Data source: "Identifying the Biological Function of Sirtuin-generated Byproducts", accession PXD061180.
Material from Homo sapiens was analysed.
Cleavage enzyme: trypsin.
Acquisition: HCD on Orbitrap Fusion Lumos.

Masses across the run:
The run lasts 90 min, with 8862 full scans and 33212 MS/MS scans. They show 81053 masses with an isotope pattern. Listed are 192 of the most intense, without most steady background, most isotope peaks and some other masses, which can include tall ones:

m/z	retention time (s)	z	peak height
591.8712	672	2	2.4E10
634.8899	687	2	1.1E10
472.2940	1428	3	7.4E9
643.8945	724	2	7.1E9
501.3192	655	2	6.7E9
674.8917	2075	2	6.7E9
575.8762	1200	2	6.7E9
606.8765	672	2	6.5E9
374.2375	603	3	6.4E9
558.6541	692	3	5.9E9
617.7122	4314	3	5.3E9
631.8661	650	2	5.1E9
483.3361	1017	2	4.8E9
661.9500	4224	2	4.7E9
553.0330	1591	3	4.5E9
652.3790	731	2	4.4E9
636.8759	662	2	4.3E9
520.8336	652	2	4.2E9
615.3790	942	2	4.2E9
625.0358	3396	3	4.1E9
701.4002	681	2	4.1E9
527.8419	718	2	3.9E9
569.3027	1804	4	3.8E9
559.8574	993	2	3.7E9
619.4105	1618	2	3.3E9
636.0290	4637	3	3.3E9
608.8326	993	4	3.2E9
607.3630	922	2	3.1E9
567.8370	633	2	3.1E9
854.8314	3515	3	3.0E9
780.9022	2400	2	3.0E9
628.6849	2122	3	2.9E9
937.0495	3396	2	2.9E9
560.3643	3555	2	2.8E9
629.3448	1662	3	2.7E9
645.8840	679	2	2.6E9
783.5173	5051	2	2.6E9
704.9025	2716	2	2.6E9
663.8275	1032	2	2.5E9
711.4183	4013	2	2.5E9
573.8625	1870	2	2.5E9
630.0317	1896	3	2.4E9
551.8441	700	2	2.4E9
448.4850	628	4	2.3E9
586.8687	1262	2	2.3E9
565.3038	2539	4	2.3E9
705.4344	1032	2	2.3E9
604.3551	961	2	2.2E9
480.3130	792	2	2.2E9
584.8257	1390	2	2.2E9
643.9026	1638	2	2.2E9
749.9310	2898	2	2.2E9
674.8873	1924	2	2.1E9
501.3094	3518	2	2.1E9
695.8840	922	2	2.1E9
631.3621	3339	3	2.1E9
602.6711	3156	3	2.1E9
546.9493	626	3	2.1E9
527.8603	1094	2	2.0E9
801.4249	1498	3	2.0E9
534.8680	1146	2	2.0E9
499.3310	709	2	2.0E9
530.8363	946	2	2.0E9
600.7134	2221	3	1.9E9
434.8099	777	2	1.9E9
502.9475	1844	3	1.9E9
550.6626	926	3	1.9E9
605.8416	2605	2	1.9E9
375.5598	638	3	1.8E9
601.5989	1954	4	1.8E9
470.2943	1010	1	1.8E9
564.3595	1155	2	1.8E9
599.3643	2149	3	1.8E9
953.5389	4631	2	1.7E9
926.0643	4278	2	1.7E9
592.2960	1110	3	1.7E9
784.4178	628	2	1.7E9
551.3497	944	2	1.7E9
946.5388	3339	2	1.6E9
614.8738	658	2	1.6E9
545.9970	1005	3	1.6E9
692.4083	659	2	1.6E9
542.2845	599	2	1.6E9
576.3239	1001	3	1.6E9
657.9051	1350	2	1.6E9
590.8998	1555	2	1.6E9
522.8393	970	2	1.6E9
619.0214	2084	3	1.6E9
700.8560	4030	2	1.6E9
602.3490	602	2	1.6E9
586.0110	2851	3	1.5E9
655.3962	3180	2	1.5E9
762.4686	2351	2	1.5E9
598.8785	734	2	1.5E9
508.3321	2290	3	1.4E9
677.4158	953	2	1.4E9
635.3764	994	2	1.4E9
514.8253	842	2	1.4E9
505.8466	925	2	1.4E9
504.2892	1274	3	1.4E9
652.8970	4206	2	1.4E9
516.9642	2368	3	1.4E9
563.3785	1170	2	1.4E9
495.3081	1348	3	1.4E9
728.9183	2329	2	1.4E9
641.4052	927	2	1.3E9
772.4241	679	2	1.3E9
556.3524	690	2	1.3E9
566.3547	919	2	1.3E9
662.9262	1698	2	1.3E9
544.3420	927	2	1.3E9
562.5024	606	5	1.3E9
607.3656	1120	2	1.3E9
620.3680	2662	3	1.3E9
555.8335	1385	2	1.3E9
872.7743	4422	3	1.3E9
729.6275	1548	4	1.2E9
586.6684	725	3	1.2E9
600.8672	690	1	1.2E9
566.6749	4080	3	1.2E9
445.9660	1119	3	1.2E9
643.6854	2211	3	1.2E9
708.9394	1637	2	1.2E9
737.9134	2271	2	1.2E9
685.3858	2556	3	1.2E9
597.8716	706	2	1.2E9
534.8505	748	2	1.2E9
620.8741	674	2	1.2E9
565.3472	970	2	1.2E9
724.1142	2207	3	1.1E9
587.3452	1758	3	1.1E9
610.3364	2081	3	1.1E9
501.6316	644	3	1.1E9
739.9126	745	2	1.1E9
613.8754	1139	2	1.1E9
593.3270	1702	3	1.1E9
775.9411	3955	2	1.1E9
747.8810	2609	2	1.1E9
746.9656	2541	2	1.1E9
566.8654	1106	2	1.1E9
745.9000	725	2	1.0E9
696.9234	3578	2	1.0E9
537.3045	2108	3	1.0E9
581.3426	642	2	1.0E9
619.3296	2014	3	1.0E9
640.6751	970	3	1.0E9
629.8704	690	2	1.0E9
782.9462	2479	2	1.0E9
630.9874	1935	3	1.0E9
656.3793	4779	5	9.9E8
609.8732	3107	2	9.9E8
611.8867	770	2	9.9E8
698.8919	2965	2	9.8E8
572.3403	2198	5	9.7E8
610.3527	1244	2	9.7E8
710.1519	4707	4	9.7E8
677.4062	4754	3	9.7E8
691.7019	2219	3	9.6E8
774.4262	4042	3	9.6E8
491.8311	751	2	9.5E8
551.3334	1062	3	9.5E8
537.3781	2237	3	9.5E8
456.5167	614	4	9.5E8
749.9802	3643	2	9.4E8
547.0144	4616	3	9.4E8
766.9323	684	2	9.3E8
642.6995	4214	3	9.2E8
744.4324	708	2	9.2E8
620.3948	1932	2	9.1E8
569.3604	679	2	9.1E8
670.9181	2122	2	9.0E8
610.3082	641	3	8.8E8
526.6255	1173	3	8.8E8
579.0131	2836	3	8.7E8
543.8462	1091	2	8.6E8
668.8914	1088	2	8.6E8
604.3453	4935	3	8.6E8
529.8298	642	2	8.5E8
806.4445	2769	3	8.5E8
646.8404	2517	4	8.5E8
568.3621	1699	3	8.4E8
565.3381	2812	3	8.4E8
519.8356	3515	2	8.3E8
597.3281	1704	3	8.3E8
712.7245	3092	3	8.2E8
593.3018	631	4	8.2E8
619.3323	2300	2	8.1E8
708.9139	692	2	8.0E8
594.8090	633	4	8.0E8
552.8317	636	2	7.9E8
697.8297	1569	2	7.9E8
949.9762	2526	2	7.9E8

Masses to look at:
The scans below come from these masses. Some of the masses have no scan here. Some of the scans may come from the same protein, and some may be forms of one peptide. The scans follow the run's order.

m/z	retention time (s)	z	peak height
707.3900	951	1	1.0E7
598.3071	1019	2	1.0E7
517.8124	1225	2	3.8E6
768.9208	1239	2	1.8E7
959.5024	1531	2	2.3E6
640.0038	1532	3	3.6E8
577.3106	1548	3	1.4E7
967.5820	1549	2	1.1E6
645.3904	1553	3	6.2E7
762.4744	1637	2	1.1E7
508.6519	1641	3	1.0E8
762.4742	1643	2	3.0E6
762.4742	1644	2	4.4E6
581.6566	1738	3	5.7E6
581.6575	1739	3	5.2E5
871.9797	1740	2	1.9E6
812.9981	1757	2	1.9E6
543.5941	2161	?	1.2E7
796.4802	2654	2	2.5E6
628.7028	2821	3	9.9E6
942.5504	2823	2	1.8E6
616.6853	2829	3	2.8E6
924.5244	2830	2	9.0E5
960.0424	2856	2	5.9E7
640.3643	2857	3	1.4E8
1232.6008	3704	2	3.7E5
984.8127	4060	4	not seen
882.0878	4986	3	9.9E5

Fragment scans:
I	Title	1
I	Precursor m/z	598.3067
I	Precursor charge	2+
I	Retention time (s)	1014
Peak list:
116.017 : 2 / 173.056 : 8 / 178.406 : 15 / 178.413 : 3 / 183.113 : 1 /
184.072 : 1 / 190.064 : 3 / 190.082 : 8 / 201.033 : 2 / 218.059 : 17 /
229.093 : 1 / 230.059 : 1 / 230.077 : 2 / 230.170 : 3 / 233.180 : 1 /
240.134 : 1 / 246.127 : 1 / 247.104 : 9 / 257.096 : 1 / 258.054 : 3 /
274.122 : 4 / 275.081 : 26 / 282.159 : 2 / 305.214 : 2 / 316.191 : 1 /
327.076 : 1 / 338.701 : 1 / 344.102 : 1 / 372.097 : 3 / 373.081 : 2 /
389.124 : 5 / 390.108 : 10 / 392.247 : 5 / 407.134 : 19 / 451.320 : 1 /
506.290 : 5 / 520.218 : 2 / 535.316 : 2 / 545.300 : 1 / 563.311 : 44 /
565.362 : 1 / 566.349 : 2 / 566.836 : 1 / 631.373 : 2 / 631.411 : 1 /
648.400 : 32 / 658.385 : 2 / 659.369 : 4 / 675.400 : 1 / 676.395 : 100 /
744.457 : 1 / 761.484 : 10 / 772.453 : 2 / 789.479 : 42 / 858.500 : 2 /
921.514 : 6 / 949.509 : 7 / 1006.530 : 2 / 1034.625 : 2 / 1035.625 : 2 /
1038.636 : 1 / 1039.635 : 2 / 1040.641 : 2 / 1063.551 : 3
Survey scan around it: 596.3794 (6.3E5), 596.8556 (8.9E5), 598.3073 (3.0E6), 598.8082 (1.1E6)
Marked peaks: 190.082 -> y2 +GN, 247.104 -> y3 +G, 407.134 -> y4 +C(cam), 520.218 -> y5 +I, 392.247 -> b1 +(tmtpro)-S, 506.290 -> b2 +N, 563.311 -> b3 +G, 676.395 -> b4 +L, 789.479 -> b5 +I, 949.509 -> b6 +C(cam), 1006.530 -> b7 +G, 1063.551 -> b8 +G, 173.056 -> y2-NH3, 229.093 -> y3-H2O, 230.077 -> y3-NH3, 389.124 -> y4-H2O, 390.108 -> y4-NH3, 545.300 -> b3-H2O, 658.385 -> b4-H2O, 659.369 -> b4-NH3, 772.453 -> b5-NH3, 535.316 -> a3, 648.400 -> a4, 761.484 -> a5, 921.514 -> a6, 190.064 -> int(C(cam)G-CO), 218.059 -> int(C(cam)G), 246.127 -> int(IC(cam)-CO), 274.122 -> int(IC(cam)), 275.081 -> int(C(cam)GG), 305.214 -> intact tag
Proposed sequence: (tmtpro)-SNGLIC(cam)GGN (0.99)

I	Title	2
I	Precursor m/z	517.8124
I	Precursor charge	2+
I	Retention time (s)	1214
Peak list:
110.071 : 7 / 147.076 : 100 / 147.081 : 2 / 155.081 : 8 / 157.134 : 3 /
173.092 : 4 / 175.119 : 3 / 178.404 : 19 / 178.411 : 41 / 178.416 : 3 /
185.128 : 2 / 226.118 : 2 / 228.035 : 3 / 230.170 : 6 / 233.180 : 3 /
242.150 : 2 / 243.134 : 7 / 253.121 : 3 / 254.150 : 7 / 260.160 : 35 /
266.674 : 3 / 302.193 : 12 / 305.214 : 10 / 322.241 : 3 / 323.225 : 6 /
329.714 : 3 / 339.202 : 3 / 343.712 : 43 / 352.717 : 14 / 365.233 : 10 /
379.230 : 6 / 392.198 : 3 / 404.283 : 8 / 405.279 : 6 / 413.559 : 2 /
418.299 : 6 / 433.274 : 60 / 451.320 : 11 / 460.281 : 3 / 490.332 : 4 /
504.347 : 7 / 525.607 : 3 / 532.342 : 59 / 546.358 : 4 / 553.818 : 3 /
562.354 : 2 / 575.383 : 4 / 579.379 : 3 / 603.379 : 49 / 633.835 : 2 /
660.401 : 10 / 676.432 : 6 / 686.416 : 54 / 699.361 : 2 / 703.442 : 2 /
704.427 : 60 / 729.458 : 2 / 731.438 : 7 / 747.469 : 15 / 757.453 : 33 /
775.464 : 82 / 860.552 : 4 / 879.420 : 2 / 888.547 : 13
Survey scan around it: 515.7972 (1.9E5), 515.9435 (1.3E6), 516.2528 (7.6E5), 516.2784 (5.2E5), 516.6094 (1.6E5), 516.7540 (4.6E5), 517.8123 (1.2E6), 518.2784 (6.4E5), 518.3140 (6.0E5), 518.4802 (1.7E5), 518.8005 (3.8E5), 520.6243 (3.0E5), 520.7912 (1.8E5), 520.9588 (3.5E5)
Marked peaks: 147.076 -> y1 +Q, 260.160 -> y2 +L, 433.274 -> b1 +(tmtpro)-Q, 532.342 -> b2 +V, 603.379 -> b3 +A, 704.427 -> b4 +T, 775.464 -> b5 +A, 888.547 -> b6 +L, 242.150 -> y2-H2O, 243.134 -> y2-NH3, 686.416 -> b4-H2O, 757.453 -> b5-H2O, 405.279 -> a1, 504.347 -> a2, 575.383 -> a3, 676.432 -> a4, 747.469 -> a5, 860.552 -> a6, 155.081 -> int(AT-H2O), 157.134 -> int(AL-CO), 173.092 -> int(AT), 185.128 -> int(AL), 305.214 -> intact tag
Proposed sequence: (tmtpro)-QVATALQ (0.99)

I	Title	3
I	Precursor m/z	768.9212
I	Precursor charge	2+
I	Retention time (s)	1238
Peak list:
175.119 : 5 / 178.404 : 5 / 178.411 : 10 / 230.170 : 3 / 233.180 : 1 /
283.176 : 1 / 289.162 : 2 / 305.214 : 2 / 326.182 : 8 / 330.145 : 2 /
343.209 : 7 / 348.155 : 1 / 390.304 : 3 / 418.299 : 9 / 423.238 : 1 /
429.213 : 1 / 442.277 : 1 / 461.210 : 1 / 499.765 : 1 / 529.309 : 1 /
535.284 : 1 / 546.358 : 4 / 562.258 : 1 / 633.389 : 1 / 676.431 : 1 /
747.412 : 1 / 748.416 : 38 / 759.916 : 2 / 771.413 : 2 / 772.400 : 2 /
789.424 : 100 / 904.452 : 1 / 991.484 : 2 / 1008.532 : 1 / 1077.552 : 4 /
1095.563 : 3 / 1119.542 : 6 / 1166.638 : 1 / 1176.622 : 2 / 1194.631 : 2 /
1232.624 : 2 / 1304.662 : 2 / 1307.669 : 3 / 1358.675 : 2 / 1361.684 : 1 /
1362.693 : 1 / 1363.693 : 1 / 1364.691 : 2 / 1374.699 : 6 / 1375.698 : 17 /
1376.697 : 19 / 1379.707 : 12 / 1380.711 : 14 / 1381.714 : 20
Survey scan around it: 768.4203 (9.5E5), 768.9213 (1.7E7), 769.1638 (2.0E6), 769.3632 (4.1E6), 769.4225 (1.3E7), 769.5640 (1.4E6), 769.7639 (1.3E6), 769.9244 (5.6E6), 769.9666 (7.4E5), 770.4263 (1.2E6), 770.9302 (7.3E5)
Marked peaks: 175.119 -> y1 +R, 343.209 -> y3 +PA, 442.277 -> y4 +V, 529.309 -> y5 +S, 789.424 -> y7 +PY, 904.452 -> y8 +D, 991.484 -> y9 +S, 1119.542 -> y10 +Q, 418.299 -> b1 +(tmtpro)-L, 546.358 -> b2 +Q, 633.389 -> b3 +S, 748.416 -> b4 +D, 1008.532 -> b6 +PY, 1095.563 -> b7 +S, 1194.631 -> b8 +V, 326.182 -> y3-NH3, 771.413 -> y7-H2O, 772.400 -> y7-NH3, 1077.552 -> b7-H2O, 1176.622 -> b8-H2O, 390.304 -> a1, 1166.638 -> a8, 759.916 -> prec-H2O++, 330.145 -> int(PYS-H2O), 348.155 -> int(PYS), 305.214 -> intact tag
Proposed sequence: (tmtpro)-LQSDPYSVPAR (0.99)

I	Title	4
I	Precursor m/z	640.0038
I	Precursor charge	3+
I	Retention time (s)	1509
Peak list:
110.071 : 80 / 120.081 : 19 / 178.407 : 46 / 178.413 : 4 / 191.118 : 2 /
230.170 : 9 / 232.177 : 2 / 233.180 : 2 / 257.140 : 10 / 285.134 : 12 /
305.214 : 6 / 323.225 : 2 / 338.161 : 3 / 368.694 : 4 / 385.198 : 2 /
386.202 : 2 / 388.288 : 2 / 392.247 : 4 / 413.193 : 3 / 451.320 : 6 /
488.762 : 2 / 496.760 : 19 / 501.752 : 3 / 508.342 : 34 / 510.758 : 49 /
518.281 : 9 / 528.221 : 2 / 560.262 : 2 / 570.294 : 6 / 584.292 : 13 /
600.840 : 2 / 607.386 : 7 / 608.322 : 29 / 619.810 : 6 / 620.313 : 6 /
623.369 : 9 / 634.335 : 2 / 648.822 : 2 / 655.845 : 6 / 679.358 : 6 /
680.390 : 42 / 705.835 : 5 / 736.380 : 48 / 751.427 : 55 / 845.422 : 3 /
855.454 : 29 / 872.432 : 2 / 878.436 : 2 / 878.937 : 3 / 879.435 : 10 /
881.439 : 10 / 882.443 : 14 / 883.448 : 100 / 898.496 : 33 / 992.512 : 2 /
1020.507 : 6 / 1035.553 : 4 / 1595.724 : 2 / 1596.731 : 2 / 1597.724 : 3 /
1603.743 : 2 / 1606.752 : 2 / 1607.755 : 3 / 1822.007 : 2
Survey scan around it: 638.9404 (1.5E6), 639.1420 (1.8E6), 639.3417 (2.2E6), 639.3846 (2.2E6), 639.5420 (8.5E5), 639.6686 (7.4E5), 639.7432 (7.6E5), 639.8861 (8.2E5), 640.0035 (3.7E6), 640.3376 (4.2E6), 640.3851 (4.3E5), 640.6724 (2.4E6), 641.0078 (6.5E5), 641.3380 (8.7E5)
Marked peaks: 451.320 -> y1 +K(tmtpro), 508.342 -> y2 +G, 623.369 -> y3 +D, 680.390 -> y4 +G, 751.427 -> y5 +A, 898.496 -> y6 +F, 1035.553 -> y7 +H, 518.281 -> y7++, 655.845 -> y10++ +AGF, 392.247 -> b1 +(tmtpro)-S, 608.322 -> b3 +TD, 679.358 -> b4 +A, 736.380 -> b5 +G, 883.448 -> b6 +F, 1020.507 -> b7 +H, 510.758 -> b7++, 584.292 -> b8++ +F, 619.810 -> b9++ +A, 705.835 -> b11++ +GD, 501.752 -> b7-H2O++, 855.454 -> a6, 992.512 -> a7, 257.140 -> int(FH-CO), 285.134 -> int(FH), 413.193 -> int(AGFH), 110.071 -> imm. H, 120.081 -> imm. F, 305.214 -> intact tag, 620.313 -> b9++ isotope
Proposed sequence: (tmtpro)-STDAGFHFAGDGK(tmtpro) (0.99)

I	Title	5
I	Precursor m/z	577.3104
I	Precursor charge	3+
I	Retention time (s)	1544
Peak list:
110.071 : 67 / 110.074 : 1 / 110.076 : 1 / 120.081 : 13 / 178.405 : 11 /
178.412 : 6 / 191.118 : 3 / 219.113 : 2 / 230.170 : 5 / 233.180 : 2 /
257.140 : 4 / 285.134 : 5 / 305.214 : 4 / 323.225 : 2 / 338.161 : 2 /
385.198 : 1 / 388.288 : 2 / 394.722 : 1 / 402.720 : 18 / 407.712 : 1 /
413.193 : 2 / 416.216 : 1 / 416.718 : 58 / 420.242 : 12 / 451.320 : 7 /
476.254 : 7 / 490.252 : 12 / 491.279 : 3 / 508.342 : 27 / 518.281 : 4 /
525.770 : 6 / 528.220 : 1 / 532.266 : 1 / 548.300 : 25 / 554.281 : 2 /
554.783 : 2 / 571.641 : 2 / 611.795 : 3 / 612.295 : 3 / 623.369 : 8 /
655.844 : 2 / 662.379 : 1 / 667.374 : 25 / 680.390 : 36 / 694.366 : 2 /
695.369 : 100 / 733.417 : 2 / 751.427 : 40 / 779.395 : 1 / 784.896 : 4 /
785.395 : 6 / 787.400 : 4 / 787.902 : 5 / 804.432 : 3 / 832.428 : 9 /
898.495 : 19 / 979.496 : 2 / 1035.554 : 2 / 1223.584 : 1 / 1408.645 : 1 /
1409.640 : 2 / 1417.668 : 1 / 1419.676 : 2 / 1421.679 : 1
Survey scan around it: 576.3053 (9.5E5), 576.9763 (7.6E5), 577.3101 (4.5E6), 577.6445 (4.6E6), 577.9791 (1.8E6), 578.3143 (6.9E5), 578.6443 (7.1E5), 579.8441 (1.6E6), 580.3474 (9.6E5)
Compared with scan 4, the neutral mass is about 188.08 Da lighter. The peaks in common include that scan's y2, y3, y4, y5, y6, y7, y7++ and y10++. Shifted by that mass: scan 4's b3 to 420.242 (b1 here), b4 to 491.279 (b2 here), b5 to 548.300 (b3 here), b6 to 695.369 (b4 here), b7 to 832.428 (b5 here).
Marked peaks: 451.320 -> y1 +K(tmtpro), 508.342 -> y2 +G, 623.369 -> y3 +D, 680.390 -> y4 +G, 751.427 -> y5 +A, 898.495 -> y6 +F, 1035.554 -> y7 +H, 518.281 -> y7++, 655.844 -> y10++ +AGF, 420.242 -> b1 +(tmtpro)-D, 491.279 -> b2 +A, 548.300 -> b3 +G, 695.369 -> b4 +F, 832.428 -> b5 +H, 416.718 -> b5++, 979.496 -> b6 +F, 490.252 -> b6++, 525.770 -> b7++ +A, 554.281 -> b8++ +G, 611.795 -> b9++ +D, 662.379 -> y4-H2O, 733.417 -> y5-H2O, 407.712 -> b5-H2O++, 667.374 -> a4, 804.432 -> a5, 191.118 -> int(FA-CO), 219.113 -> int(FA), 257.140 -> int(FH-CO), 285.134 -> int(FH), 413.193 -> int(AGFH), 110.071 -> imm. H, 120.081 -> imm. F, 305.214 -> intact tag, 554.783 -> b8++ isotope, 612.295 -> b9++ isotope
Proposed sequence: (tmtpro)-DAGFHFAGDGK(tmtpro) (0.99)

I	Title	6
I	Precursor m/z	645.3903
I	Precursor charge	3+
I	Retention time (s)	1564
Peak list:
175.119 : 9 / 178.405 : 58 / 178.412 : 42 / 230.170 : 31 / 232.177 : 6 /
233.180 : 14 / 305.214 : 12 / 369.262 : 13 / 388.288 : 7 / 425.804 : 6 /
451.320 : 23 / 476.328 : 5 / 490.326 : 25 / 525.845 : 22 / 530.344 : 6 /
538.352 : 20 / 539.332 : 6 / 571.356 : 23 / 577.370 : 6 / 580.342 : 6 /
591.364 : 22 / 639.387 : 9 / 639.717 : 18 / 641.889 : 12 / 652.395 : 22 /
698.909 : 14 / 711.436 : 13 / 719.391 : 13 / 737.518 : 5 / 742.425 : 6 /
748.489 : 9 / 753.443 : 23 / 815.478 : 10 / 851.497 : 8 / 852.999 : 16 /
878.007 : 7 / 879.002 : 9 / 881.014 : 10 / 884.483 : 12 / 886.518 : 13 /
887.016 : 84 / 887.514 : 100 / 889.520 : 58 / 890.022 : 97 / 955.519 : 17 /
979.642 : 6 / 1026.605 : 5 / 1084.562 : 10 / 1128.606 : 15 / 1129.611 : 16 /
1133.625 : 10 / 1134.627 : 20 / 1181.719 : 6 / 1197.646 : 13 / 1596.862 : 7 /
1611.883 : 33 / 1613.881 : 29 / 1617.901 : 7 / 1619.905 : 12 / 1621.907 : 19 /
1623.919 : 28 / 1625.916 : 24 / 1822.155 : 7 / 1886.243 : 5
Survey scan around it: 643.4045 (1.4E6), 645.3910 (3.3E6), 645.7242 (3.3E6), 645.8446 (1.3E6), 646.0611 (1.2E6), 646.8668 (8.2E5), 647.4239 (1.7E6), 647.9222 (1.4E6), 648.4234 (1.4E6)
Marked peaks: 451.320 -> y1 +K(tmtpro), 538.352 -> y2 +S, 652.395 -> y3 +N, 753.443 -> y4 +T, 884.483 -> y5 +M, 955.519 -> y6 +A, 1084.562 -> y7 +E, 1197.646 -> y8 +L, 737.518 -> b1 +(tmtpro)-K(tmtpro), 369.262 -> b1++, 425.804 -> b2++ +L, 979.642 -> b3 +E, 490.326 -> b3++, 525.845 -> b4++ +A, 1181.719 -> b5 +M, 591.364 -> b5++, 641.889 -> b6++ +T, 698.909 -> b7++ +N, 742.425 -> b8++ +S, 639.387 -> prec-H2O+++, 639.717 -> prec-NH3+++, 305.214 -> intact tag
Proposed sequence: (tmtpro)-K(tmtpro)LEAMTNSK(tmtpro) (0.99)

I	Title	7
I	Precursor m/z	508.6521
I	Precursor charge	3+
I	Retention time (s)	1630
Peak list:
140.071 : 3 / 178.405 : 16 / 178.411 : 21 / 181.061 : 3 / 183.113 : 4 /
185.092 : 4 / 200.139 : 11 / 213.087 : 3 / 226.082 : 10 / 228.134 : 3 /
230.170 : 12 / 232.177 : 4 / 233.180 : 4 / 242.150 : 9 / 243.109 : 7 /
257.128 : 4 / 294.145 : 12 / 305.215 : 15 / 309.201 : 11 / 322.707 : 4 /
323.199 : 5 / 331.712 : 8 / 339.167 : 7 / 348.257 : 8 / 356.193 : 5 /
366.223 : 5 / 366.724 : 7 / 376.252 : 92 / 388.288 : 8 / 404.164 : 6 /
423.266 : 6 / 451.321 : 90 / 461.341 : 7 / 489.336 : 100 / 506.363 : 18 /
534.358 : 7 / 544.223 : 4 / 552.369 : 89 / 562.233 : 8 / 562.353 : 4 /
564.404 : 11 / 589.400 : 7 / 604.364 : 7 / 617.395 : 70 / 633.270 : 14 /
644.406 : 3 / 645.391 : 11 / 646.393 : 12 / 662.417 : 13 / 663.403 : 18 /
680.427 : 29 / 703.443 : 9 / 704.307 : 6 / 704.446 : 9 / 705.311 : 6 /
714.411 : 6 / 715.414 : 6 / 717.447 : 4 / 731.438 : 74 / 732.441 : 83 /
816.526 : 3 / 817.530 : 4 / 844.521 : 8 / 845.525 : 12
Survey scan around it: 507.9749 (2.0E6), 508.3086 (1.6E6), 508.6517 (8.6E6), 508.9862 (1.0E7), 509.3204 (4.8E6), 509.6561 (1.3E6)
Marked peaks: 451.321 -> y1 +K(tmtpro), 552.369 -> y2 +T, 680.427 -> y3 +Q, 376.252 -> b1 +(tmtpro)-A, 489.336 -> b2 +L, 617.395 -> b3 +Q, 731.438 -> b4 +N, 844.521 -> b5 +L, 534.358 -> y2-H2O, 662.417 -> y3-H2O, 663.403 -> y3-NH3, 331.712 -> y3-H2O++, 714.411 -> b4-NH3, 348.257 -> a1, 461.341 -> a2, 589.400 -> a3, 703.443 -> a4, 816.526 -> a5, 200.139 -> int(NL-CO), 228.134 -> int(NL), 242.150 -> int(LQ), 243.109 -> int(QN), 356.193 -> int(LQN), 305.215 -> intact tag
Proposed sequence: (tmtpro)-ALQNLQTK(tmtpro) (0.99)

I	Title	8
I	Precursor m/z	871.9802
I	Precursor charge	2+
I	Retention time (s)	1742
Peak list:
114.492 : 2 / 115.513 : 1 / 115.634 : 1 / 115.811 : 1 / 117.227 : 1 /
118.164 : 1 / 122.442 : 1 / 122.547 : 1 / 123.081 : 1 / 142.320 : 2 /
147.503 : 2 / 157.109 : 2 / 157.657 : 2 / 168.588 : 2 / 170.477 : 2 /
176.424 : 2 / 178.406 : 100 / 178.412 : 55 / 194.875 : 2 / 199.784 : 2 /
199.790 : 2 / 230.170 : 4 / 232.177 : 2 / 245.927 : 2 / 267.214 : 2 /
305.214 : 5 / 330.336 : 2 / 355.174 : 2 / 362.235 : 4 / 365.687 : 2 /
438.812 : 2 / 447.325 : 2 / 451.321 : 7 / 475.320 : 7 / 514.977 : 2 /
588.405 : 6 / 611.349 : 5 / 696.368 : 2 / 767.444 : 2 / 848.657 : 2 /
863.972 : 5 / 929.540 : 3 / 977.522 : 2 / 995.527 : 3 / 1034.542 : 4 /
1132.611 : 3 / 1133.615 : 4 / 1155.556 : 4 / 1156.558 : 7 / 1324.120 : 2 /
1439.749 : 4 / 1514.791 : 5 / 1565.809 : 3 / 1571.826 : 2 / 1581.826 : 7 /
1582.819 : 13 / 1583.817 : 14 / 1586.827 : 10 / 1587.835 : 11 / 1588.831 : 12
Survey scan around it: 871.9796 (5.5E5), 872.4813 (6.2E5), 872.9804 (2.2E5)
Marked peaks: 451.321 -> y1 +K(tmtpro), 611.349 -> y2 +C(cam), 767.444 -> y4 +GV, 995.527 -> y7 +GGN, 1155.556 -> y8 +C(cam), 362.235 -> b1 +(tmtpro)-G, 475.320 -> b2 +L, 588.405 -> b3 +I, 1132.611 -> b9, 447.325 -> a2, 305.214 -> intact tag, 1133.615 -> b9 isotope
Proposed sequence: (tmtpro)-GLIC(cam)GGNGVC(cam)K(tmtpro) (0.90)

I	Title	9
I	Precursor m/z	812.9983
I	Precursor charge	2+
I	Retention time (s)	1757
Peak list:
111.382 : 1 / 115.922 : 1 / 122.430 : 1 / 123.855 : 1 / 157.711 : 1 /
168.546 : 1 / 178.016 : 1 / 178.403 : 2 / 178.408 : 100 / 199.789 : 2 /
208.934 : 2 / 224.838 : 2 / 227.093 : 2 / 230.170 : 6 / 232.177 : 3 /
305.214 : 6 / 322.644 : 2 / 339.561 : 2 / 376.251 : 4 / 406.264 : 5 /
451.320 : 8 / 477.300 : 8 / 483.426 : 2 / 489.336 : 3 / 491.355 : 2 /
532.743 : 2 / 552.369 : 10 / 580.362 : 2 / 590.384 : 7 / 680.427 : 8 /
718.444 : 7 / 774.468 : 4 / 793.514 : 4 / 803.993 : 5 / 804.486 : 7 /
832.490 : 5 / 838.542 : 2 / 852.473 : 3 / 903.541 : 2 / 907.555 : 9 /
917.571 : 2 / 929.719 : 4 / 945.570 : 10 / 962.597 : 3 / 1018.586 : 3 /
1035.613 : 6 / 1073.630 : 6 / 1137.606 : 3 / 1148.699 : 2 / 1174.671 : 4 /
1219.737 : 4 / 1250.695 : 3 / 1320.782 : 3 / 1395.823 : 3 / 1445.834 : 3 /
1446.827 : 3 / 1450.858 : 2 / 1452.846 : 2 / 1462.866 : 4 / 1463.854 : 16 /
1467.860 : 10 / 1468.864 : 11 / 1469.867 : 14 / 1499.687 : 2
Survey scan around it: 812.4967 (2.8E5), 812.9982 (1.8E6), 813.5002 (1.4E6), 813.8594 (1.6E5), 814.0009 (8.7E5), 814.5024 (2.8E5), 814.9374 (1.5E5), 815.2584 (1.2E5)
Against scan 7, the neutral mass is about 101.05 Da heavier. Shared peaks include that scan's y1, y2 and y3. Shifted by that mass: that scan's b1 to 477.300 (b2 here), b2 to 590.384 (b3 here), b3 to 718.444 (b4 here), b4 to 832.490 (b5 here), b5 to 945.570 (b6 here).
Marked peaks: 451.320 -> y1 +K(tmtpro), 552.369 -> y2 +T, 680.427 -> y3 +Q, 793.514 -> y4 +L, 907.555 -> y5 +N, 1035.613 -> y6 +Q, 1148.699 -> y7 +L, 1219.737 -> y8 +A, 406.264 -> b1 +(tmtpro)-T, 477.300 -> b2 +A, 590.384 -> b3 +L, 718.444 -> b4 +Q, 832.490 -> b5 +N, 945.570 -> b6 +L, 1073.630 -> b7 +Q, 1174.671 -> b8 +T, 1018.586 -> y6-NH3, 917.571 -> a6, 803.993 -> prec-H2O++, 804.486 -> prec-NH3++, 305.214 -> intact tag
Proposed sequence: (tmtpro)-TALQNLQTK(tmtpro) (0.99)

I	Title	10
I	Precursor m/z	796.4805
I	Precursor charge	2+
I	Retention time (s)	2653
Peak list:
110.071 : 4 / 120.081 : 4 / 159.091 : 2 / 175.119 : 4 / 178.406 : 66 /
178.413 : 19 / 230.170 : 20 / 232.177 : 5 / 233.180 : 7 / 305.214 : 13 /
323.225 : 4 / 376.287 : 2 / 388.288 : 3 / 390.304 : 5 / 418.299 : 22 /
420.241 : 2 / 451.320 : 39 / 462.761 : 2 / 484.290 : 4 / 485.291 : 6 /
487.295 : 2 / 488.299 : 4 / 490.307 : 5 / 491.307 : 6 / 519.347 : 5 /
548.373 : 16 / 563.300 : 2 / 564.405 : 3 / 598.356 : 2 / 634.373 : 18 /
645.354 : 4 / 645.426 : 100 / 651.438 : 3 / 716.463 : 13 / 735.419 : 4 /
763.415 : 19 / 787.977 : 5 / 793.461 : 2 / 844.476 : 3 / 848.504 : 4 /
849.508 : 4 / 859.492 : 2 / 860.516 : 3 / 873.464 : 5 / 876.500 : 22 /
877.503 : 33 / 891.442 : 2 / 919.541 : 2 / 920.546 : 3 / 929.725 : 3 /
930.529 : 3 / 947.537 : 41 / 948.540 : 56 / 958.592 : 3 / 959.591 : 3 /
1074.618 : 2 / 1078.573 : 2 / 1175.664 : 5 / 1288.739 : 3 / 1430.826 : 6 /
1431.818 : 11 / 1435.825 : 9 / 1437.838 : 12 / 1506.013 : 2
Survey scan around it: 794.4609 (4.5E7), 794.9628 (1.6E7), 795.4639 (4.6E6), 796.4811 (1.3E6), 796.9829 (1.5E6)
Marked peaks: 451.320 -> y1 +K(tmtpro), 548.373 -> y2 +P, 645.426 -> y3 +P, 716.463 -> y4 +A, 958.592 -> y6 +EL, 418.299 -> b1 +(tmtpro)-L, 519.347 -> b2 +T, 634.373 -> b3 +D, 763.415 -> b4 +E, 876.500 -> b5 +L, 947.537 -> b6 +A, 390.304 -> a1, 735.419 -> a4, 848.504 -> a5, 919.541 -> a6, 305.214 -> intact tag, 849.508 -> a5 isotope, 959.591 -> y6 isotope
Proposed sequence: (tmtpro)-LTDELAPPK(tmtpro) (0.99)

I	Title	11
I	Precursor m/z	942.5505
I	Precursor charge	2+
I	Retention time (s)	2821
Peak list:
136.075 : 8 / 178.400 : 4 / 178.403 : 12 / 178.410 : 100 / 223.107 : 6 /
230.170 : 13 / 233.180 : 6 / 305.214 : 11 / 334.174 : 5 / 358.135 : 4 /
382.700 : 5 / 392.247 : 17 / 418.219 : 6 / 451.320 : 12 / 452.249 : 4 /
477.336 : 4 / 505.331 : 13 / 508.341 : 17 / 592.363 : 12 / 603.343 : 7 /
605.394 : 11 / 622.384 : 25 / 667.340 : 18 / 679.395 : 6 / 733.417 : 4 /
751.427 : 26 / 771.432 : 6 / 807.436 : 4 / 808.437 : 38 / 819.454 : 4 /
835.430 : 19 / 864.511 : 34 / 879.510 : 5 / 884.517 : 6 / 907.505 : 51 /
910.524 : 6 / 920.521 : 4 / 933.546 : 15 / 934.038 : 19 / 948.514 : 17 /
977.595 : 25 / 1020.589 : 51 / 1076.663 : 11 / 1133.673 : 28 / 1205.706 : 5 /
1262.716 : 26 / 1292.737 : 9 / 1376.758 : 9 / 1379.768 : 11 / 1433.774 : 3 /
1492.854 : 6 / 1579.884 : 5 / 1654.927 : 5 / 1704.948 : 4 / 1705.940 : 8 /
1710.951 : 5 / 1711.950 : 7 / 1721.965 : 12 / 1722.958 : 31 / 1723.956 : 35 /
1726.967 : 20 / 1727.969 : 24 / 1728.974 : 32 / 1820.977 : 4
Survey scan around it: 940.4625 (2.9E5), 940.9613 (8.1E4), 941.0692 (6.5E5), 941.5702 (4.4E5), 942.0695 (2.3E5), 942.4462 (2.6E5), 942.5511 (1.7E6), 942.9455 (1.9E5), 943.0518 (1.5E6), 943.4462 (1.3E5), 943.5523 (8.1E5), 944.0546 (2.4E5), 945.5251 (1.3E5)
Marked peaks: 451.320 -> y1 +K(tmtpro), 508.341 -> y2 +G, 622.384 -> y3 +N, 751.427 -> y4 +E, 864.511 -> y5 +L, 977.595 -> y6 +I, 1076.663 -> y7 +V, 1205.706 -> y8 +E, 1292.737 -> y9 +S, 1379.768 -> y10 +S, 1492.854 -> y11 +L, 392.247 -> b1 +(tmtpro)-S, 505.331 -> b2 +L, 592.363 -> b3 +S, 679.395 -> b4 +S, 808.437 -> b5 +E, 907.505 -> b6 +V, 1020.589 -> b7 +I, 1133.673 -> b8 +L, 1262.716 -> b9 +E, 1376.758 -> b10 +N, 1433.774 -> b11 +G, 733.417 -> y4-H2O, 477.336 -> a2, 879.510 -> a6, 933.546 -> prec-H2O++, 934.038 -> prec-NH3++, 305.214 -> intact tag
Proposed sequence: (tmtpro)-SLSSEVILENGK(tmtpro) (0.99)

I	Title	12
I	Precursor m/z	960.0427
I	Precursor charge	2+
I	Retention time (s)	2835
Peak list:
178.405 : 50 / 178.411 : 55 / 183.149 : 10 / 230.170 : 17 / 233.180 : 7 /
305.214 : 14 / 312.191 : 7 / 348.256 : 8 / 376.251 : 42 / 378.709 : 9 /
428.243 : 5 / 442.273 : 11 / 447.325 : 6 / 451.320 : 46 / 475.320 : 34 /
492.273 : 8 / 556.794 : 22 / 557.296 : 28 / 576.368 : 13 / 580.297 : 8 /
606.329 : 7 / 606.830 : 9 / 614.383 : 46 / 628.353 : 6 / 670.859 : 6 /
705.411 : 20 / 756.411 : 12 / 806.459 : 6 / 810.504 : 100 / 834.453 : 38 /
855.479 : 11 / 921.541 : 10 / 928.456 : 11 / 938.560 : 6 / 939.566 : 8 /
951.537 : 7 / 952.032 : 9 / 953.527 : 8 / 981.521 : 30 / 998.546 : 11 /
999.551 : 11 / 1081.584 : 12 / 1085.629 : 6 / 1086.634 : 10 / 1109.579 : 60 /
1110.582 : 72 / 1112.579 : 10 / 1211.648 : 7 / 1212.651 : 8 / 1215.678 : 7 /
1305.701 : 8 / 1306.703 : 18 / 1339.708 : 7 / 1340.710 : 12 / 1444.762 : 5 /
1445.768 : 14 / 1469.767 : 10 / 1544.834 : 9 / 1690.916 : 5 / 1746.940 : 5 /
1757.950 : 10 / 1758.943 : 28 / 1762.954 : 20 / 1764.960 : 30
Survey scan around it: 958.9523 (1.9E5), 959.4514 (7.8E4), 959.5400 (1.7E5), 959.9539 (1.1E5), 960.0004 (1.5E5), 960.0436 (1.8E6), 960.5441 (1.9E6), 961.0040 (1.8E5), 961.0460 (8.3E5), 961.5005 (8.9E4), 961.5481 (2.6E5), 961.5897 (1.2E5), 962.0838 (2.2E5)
Marked peaks: 451.320 -> y1 +K(tmtpro), 614.383 -> y2 +Y, 810.504 -> y4 +PV, 938.560 -> y5 +Q, 1085.629 -> y6 +F, 1444.762 -> y9 +TEE, 376.251 -> b1 +(tmtpro)-A, 475.320 -> b2 +V, 576.368 -> b3 +T, 705.411 -> b4 +E, 834.453 -> b5 +E, 981.521 -> b6 +F, 1109.579 -> b7 +Q, 1305.701 -> b9 +PV, 921.541 -> y5-NH3, 348.256 -> a1, 447.325 -> a2, 806.459 -> a5, 953.527 -> a6, 1081.584 -> a7, 951.537 -> prec-NH3++, 305.214 -> intact tag, 952.032 -> prec-NH3++ isotope, 1110.582 -> b7 isotope
Proposed sequence: (tmtpro)-AVTEEFQPVYK(tmtpro) (0.99)

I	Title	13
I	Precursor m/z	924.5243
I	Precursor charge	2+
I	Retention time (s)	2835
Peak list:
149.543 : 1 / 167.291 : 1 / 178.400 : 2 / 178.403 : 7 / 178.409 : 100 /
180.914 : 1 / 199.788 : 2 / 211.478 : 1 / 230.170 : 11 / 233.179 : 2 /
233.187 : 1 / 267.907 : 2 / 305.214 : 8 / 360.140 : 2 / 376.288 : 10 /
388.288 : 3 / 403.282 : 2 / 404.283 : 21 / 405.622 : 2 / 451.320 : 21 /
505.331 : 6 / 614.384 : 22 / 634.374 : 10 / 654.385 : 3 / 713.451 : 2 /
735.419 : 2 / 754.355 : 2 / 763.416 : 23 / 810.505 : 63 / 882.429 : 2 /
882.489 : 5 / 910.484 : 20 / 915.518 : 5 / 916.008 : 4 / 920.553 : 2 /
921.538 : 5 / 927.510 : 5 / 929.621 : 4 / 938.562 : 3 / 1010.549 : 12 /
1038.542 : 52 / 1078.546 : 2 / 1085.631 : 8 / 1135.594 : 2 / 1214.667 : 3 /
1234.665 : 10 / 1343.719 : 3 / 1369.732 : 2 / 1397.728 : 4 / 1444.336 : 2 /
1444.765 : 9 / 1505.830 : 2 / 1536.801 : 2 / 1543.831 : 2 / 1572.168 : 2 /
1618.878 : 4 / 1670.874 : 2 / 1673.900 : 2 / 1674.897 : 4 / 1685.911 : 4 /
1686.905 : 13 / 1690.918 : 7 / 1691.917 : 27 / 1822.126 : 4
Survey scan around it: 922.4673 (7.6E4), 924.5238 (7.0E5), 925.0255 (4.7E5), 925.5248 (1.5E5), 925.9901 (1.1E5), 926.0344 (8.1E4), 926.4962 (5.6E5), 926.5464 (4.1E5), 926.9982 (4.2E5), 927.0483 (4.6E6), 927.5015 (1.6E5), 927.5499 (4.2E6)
Relative to scan 12, this peptide measures about 71.04 Da lighter. Shared peaks include scan 12's y1, y2, y4, y5, y6 and y9. Moved by the same mass: that scan's b2 to 404.283 (b1 here), b3 to 505.331 (b2 here), b4 to 634.374 (b3 here), b5 to 763.416 (b4 here), b6 to 910.484 (b5 here).
Marked peaks: 451.320 -> y1 +K(tmtpro), 614.384 -> y2 +Y, 713.451 -> y3 +V, 810.505 -> y4 +P, 938.562 -> y5 +Q, 1085.631 -> y6 +F, 1214.667 -> y7 +E, 1343.719 -> y8 +E, 1444.765 -> y9 +T, 404.283 -> b1 +(tmtpro)-V, 505.331 -> b2 +T, 634.374 -> b3 +E, 763.416 -> b4 +E, 910.484 -> b5 +F, 1038.542 -> b6 +Q, 1135.594 -> b7 +P, 1234.665 -> b8 +V, 1397.728 -> b9 +Y, 921.538 -> y5-NH3, 376.288 -> a1, 735.419 -> a4, 882.489 -> a5, 1010.549 -> a6, 1369.732 -> a9, 915.518 -> prec-H2O++, 916.008 -> prec-NH3++, 360.140 -> int(TEE), 305.214 -> intact tag
Proposed sequence: (tmtpro)-VTEEFQPVYK(tmtpro) (0.99)

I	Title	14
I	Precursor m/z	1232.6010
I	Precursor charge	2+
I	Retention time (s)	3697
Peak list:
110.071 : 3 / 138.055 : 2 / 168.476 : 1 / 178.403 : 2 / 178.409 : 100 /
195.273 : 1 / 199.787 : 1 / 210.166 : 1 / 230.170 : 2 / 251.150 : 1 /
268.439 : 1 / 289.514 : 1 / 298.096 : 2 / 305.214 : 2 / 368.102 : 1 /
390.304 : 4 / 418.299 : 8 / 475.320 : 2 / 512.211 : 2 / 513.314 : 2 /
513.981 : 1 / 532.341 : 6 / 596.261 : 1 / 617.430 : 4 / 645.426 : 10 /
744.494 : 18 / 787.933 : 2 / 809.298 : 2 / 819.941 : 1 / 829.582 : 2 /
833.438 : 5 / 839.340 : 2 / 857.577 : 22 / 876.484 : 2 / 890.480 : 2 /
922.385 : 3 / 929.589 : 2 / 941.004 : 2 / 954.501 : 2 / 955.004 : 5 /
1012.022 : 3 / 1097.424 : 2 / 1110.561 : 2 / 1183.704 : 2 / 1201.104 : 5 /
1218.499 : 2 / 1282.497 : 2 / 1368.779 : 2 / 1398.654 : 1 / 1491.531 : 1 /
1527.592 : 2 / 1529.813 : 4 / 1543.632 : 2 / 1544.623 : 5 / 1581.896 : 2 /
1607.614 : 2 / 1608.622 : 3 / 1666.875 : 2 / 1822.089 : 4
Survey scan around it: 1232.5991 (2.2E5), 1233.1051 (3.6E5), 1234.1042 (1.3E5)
Marked peaks: 1607.614 -> y13, 418.299 -> b1 +(tmtpro)-L, 475.320 -> b2 +G, 532.341 -> b3 +G, 645.426 -> b4 +I, 744.494 -> b5 +V, 857.577 -> b6 +L, 1183.704 -> b9 +PND, 1368.779 -> b11 +GQ, 833.438 -> b13++ +C(cam)H, 954.501 -> b15++ +LE, 390.304 -> a1, 617.430 -> a4, 829.582 -> a6, 512.211 -> int(PNDGQ), 110.071 -> imm. H, 305.214 -> intact tag, 1608.622 -> y13 isotope
Proposed sequence: (tmtpro)-LGGIVLPNDGQC(cam)HLENNM(ox)Y (0.99)

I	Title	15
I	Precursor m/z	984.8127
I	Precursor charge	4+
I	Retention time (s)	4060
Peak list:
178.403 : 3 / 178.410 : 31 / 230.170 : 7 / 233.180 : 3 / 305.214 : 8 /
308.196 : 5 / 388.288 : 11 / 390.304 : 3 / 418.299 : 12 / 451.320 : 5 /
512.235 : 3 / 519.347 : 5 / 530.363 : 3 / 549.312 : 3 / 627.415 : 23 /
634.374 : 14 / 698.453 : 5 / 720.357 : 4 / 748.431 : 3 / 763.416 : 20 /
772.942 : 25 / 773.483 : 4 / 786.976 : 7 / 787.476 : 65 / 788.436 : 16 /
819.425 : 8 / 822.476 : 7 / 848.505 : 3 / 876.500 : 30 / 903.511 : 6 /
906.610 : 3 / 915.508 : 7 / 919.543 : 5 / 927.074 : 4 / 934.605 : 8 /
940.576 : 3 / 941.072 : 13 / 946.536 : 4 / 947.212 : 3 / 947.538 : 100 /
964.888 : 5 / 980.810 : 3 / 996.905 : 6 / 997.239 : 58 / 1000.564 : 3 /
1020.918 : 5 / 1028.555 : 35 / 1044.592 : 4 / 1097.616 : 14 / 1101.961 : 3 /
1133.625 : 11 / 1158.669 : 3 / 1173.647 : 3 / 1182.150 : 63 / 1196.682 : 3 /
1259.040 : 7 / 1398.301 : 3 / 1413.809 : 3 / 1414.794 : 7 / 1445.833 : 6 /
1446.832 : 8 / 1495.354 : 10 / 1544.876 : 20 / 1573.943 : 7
Against scan 10, the neutral mass is about 2344.28 Da heavier. Shared peaks include that scan's b1, b2, b3, b4, b5, b6 and y1.
Marked peaks: 451.320 -> y1 +K(tmtpro), 903.511 -> y5, 1000.564 -> y6 +P, 1097.616 -> y7 +P, 549.312 -> y7++, 1544.876 -> y11, 772.942 -> y11++, 822.476 -> y12++ +V, 915.508 -> y14++ +GE, 1028.555 -> y16++ +PE, 1133.625 -> y18++ +PL, 1182.150 -> y19++ +P, 788.436 -> y19+++, 1398.301 -> y20++ +K(tmtpro), 1446.832 -> y21++ +P, 964.888 -> y21+++, 1495.354 -> y22++ +P, 997.239 -> y22+++, 1020.918 -> y23+++ +A, 1173.647 -> y27+++, 418.299 -> b1 +(tmtpro)-L, 519.347 -> b2 +T, 634.374 -> b3 +D, 763.416 -> b4 +E, 876.500 -> b5 +L, 947.538 -> b6 +A, 1044.592 -> b7 +P, 1573.943 -> b9 +PK(tmtpro), 787.476 -> b9++, 941.072 -> b12++ +PPL, 1196.682 -> b17++, 947.212 -> b21+++, 390.304 -> a1, 848.505 -> a5, 919.543 -> a6, 308.196 -> int(PPL), 512.235 -> int(PEGEV), 530.363 -> int(PK(tmtpro)), 627.415 -> int(PPK(tmtpro)), 698.453 -> int(APPK(tmtpro)), 934.605 -> int(PPK(tmtpro)PPL), 305.214 -> intact tag
Proposed sequence: (tmtpro)-LTDELAPPK(tmtpro)PPLPEGEVPPPRPPPPEEK(tmtpro) (0.99)

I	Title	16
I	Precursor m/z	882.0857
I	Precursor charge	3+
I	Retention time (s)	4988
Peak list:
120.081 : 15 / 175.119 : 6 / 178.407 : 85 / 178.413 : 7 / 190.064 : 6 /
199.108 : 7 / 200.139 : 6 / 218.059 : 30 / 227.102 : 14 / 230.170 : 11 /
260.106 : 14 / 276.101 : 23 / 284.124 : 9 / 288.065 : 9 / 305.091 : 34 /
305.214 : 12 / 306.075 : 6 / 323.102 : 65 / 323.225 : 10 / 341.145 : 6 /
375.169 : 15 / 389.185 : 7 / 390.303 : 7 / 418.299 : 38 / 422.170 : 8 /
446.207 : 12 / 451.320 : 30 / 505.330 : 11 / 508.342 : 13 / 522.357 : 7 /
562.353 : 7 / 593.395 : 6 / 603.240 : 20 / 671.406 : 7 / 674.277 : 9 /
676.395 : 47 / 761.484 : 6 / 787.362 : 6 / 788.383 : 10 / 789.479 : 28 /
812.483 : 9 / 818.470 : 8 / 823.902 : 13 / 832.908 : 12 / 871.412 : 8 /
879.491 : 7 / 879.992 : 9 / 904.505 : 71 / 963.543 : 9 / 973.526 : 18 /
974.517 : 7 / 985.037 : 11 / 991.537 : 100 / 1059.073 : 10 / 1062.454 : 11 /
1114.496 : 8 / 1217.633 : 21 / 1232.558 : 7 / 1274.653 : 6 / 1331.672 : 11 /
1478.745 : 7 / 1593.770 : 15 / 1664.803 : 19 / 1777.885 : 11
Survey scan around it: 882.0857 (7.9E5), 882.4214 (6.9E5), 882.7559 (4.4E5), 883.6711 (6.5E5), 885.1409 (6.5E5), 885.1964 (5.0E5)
Marked peaks: 323.102 -> y3 +C(cam)GS, 422.170 -> y4 +V, 418.299 -> b1 +(tmtpro)-I, 505.330 -> b2 +S, 562.353 -> b3 +G, 676.395 -> b4 +N, 789.479 -> b5 +L, 904.505 -> b6 +D, 991.537 -> b7 +S, 1217.633 -> b9 +PE, 1274.653 -> b10 +G, 1331.672 -> b11 +G, 1478.745 -> b12 +F, 1593.770 -> b13 +D, 1664.803 -> b14 +A, 1777.885 -> b15 +I, 305.091 -> y3-H2O, 973.526 -> b7-H2O, 974.517 -> b7-NH3, 390.303 -> a1, 761.484 -> a5, 963.543 -> a7, 190.064 -> int(C(cam)G-CO), 199.108 -> int(PE-CO), 218.059 -> int(C(cam)G), 227.102 -> int(PE), 260.106 -> int(VC(cam)), 276.101 -> int(M(ox)Q), 284.124 -> int(PEG), 341.145 -> int(PEGG), 375.169 -> int(M(ox)QV), 389.185 -> int(IM(ox)Q), 446.207 -> int(M(ox)QVA), 603.240 -> int(PEGGFD), 120.081 -> imm. F, 305.214 -> intact tag
Proposed sequence: (tmtpro)-ISGNLDSPEGGFDAIM(ox)QVAVC(cam)GS (0.90)

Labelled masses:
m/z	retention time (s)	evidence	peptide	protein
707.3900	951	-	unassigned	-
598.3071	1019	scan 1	(tmtpro)-SNGLIC(cam)GGN	ITGB1
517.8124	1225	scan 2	(tmtpro)-QVATALQ	VCL
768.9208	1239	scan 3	(tmtpro)-LQSDPYSVPAR	VCL
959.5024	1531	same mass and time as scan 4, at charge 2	(tmtpro)-STDAGFHFAGDGK(tmtpro)	ITGB1
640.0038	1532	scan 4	(tmtpro)-STDAGFHFAGDGK(tmtpro)	ITGB1
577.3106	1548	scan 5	(tmtpro)-DAGFHFAGDGK(tmtpro)	ITGB1
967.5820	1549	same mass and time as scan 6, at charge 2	(tmtpro)-K(tmtpro)LEAMTNSK(tmtpro)	VCL
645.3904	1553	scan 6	(tmtpro)-K(tmtpro)LEAMTNSK(tmtpro)	VCL
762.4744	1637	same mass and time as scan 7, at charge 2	(tmtpro)-ALQNLQTK(tmtpro)	VCL
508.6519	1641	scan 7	(tmtpro)-ALQNLQTK(tmtpro)	VCL
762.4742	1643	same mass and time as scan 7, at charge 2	(tmtpro)-ALQNLQTK(tmtpro)	VCL
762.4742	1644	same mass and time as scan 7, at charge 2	(tmtpro)-ALQNLQTK(tmtpro)	VCL
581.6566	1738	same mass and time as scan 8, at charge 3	(tmtpro)-GLIC(cam)GGNGVC(cam)K(tmtpro)	ITGB1
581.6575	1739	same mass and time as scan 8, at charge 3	(tmtpro)-GLIC(cam)GGNGVC(cam)K(tmtpro)	ITGB1
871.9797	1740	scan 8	(tmtpro)-GLIC(cam)GGNGVC(cam)K(tmtpro)	ITGB1
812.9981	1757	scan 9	(tmtpro)-TALQNLQTK(tmtpro)	VCL
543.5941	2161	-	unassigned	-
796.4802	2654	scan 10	(tmtpro)-LTDELAPPK(tmtpro)	VCL
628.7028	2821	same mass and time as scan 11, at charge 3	(tmtpro)-SLSSEVILENGK(tmtpro)	ITGB1
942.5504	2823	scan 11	(tmtpro)-SLSSEVILENGK(tmtpro)	ITGB1
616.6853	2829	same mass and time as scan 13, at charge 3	(tmtpro)-VTEEFQPVYK(tmtpro)	ITGB1
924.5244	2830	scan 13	(tmtpro)-VTEEFQPVYK(tmtpro)	ITGB1
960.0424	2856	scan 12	(tmtpro)-AVTEEFQPVYK(tmtpro)	ITGB1
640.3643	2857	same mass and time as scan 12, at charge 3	(tmtpro)-AVTEEFQPVYK(tmtpro)	ITGB1
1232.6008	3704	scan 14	(tmtpro)-LGGIVLPNDGQC(cam)HLENNM(ox)Y	ITGB1
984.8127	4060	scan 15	(tmtpro)-LTDELAPPK(tmtpro)PPLPEGEVPPPRPPPPEEK(tmtpro)	VCL
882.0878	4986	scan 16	(tmtpro)-ISGNLDSPEGGFDAIM(ox)QVAVC(cam)GS	ITGB1

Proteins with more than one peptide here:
- Scans 1, 4, 5, 8, 11, 12, 13, 14 and 16: 9 peptides of Integrin beta-1 (ITGB1, P05556). These scans cover residues 241-263, 277-308, 336-346, 377-388 and 563-575 of its 798 residues.
- Scans 2, 3, 6, 7, 9, 10 and 15: 7 peptides of Vinculin (VCL, P18206). These scans cover residues 95-105, 373-381, 465-476 and 854-881 of its 1134 residues.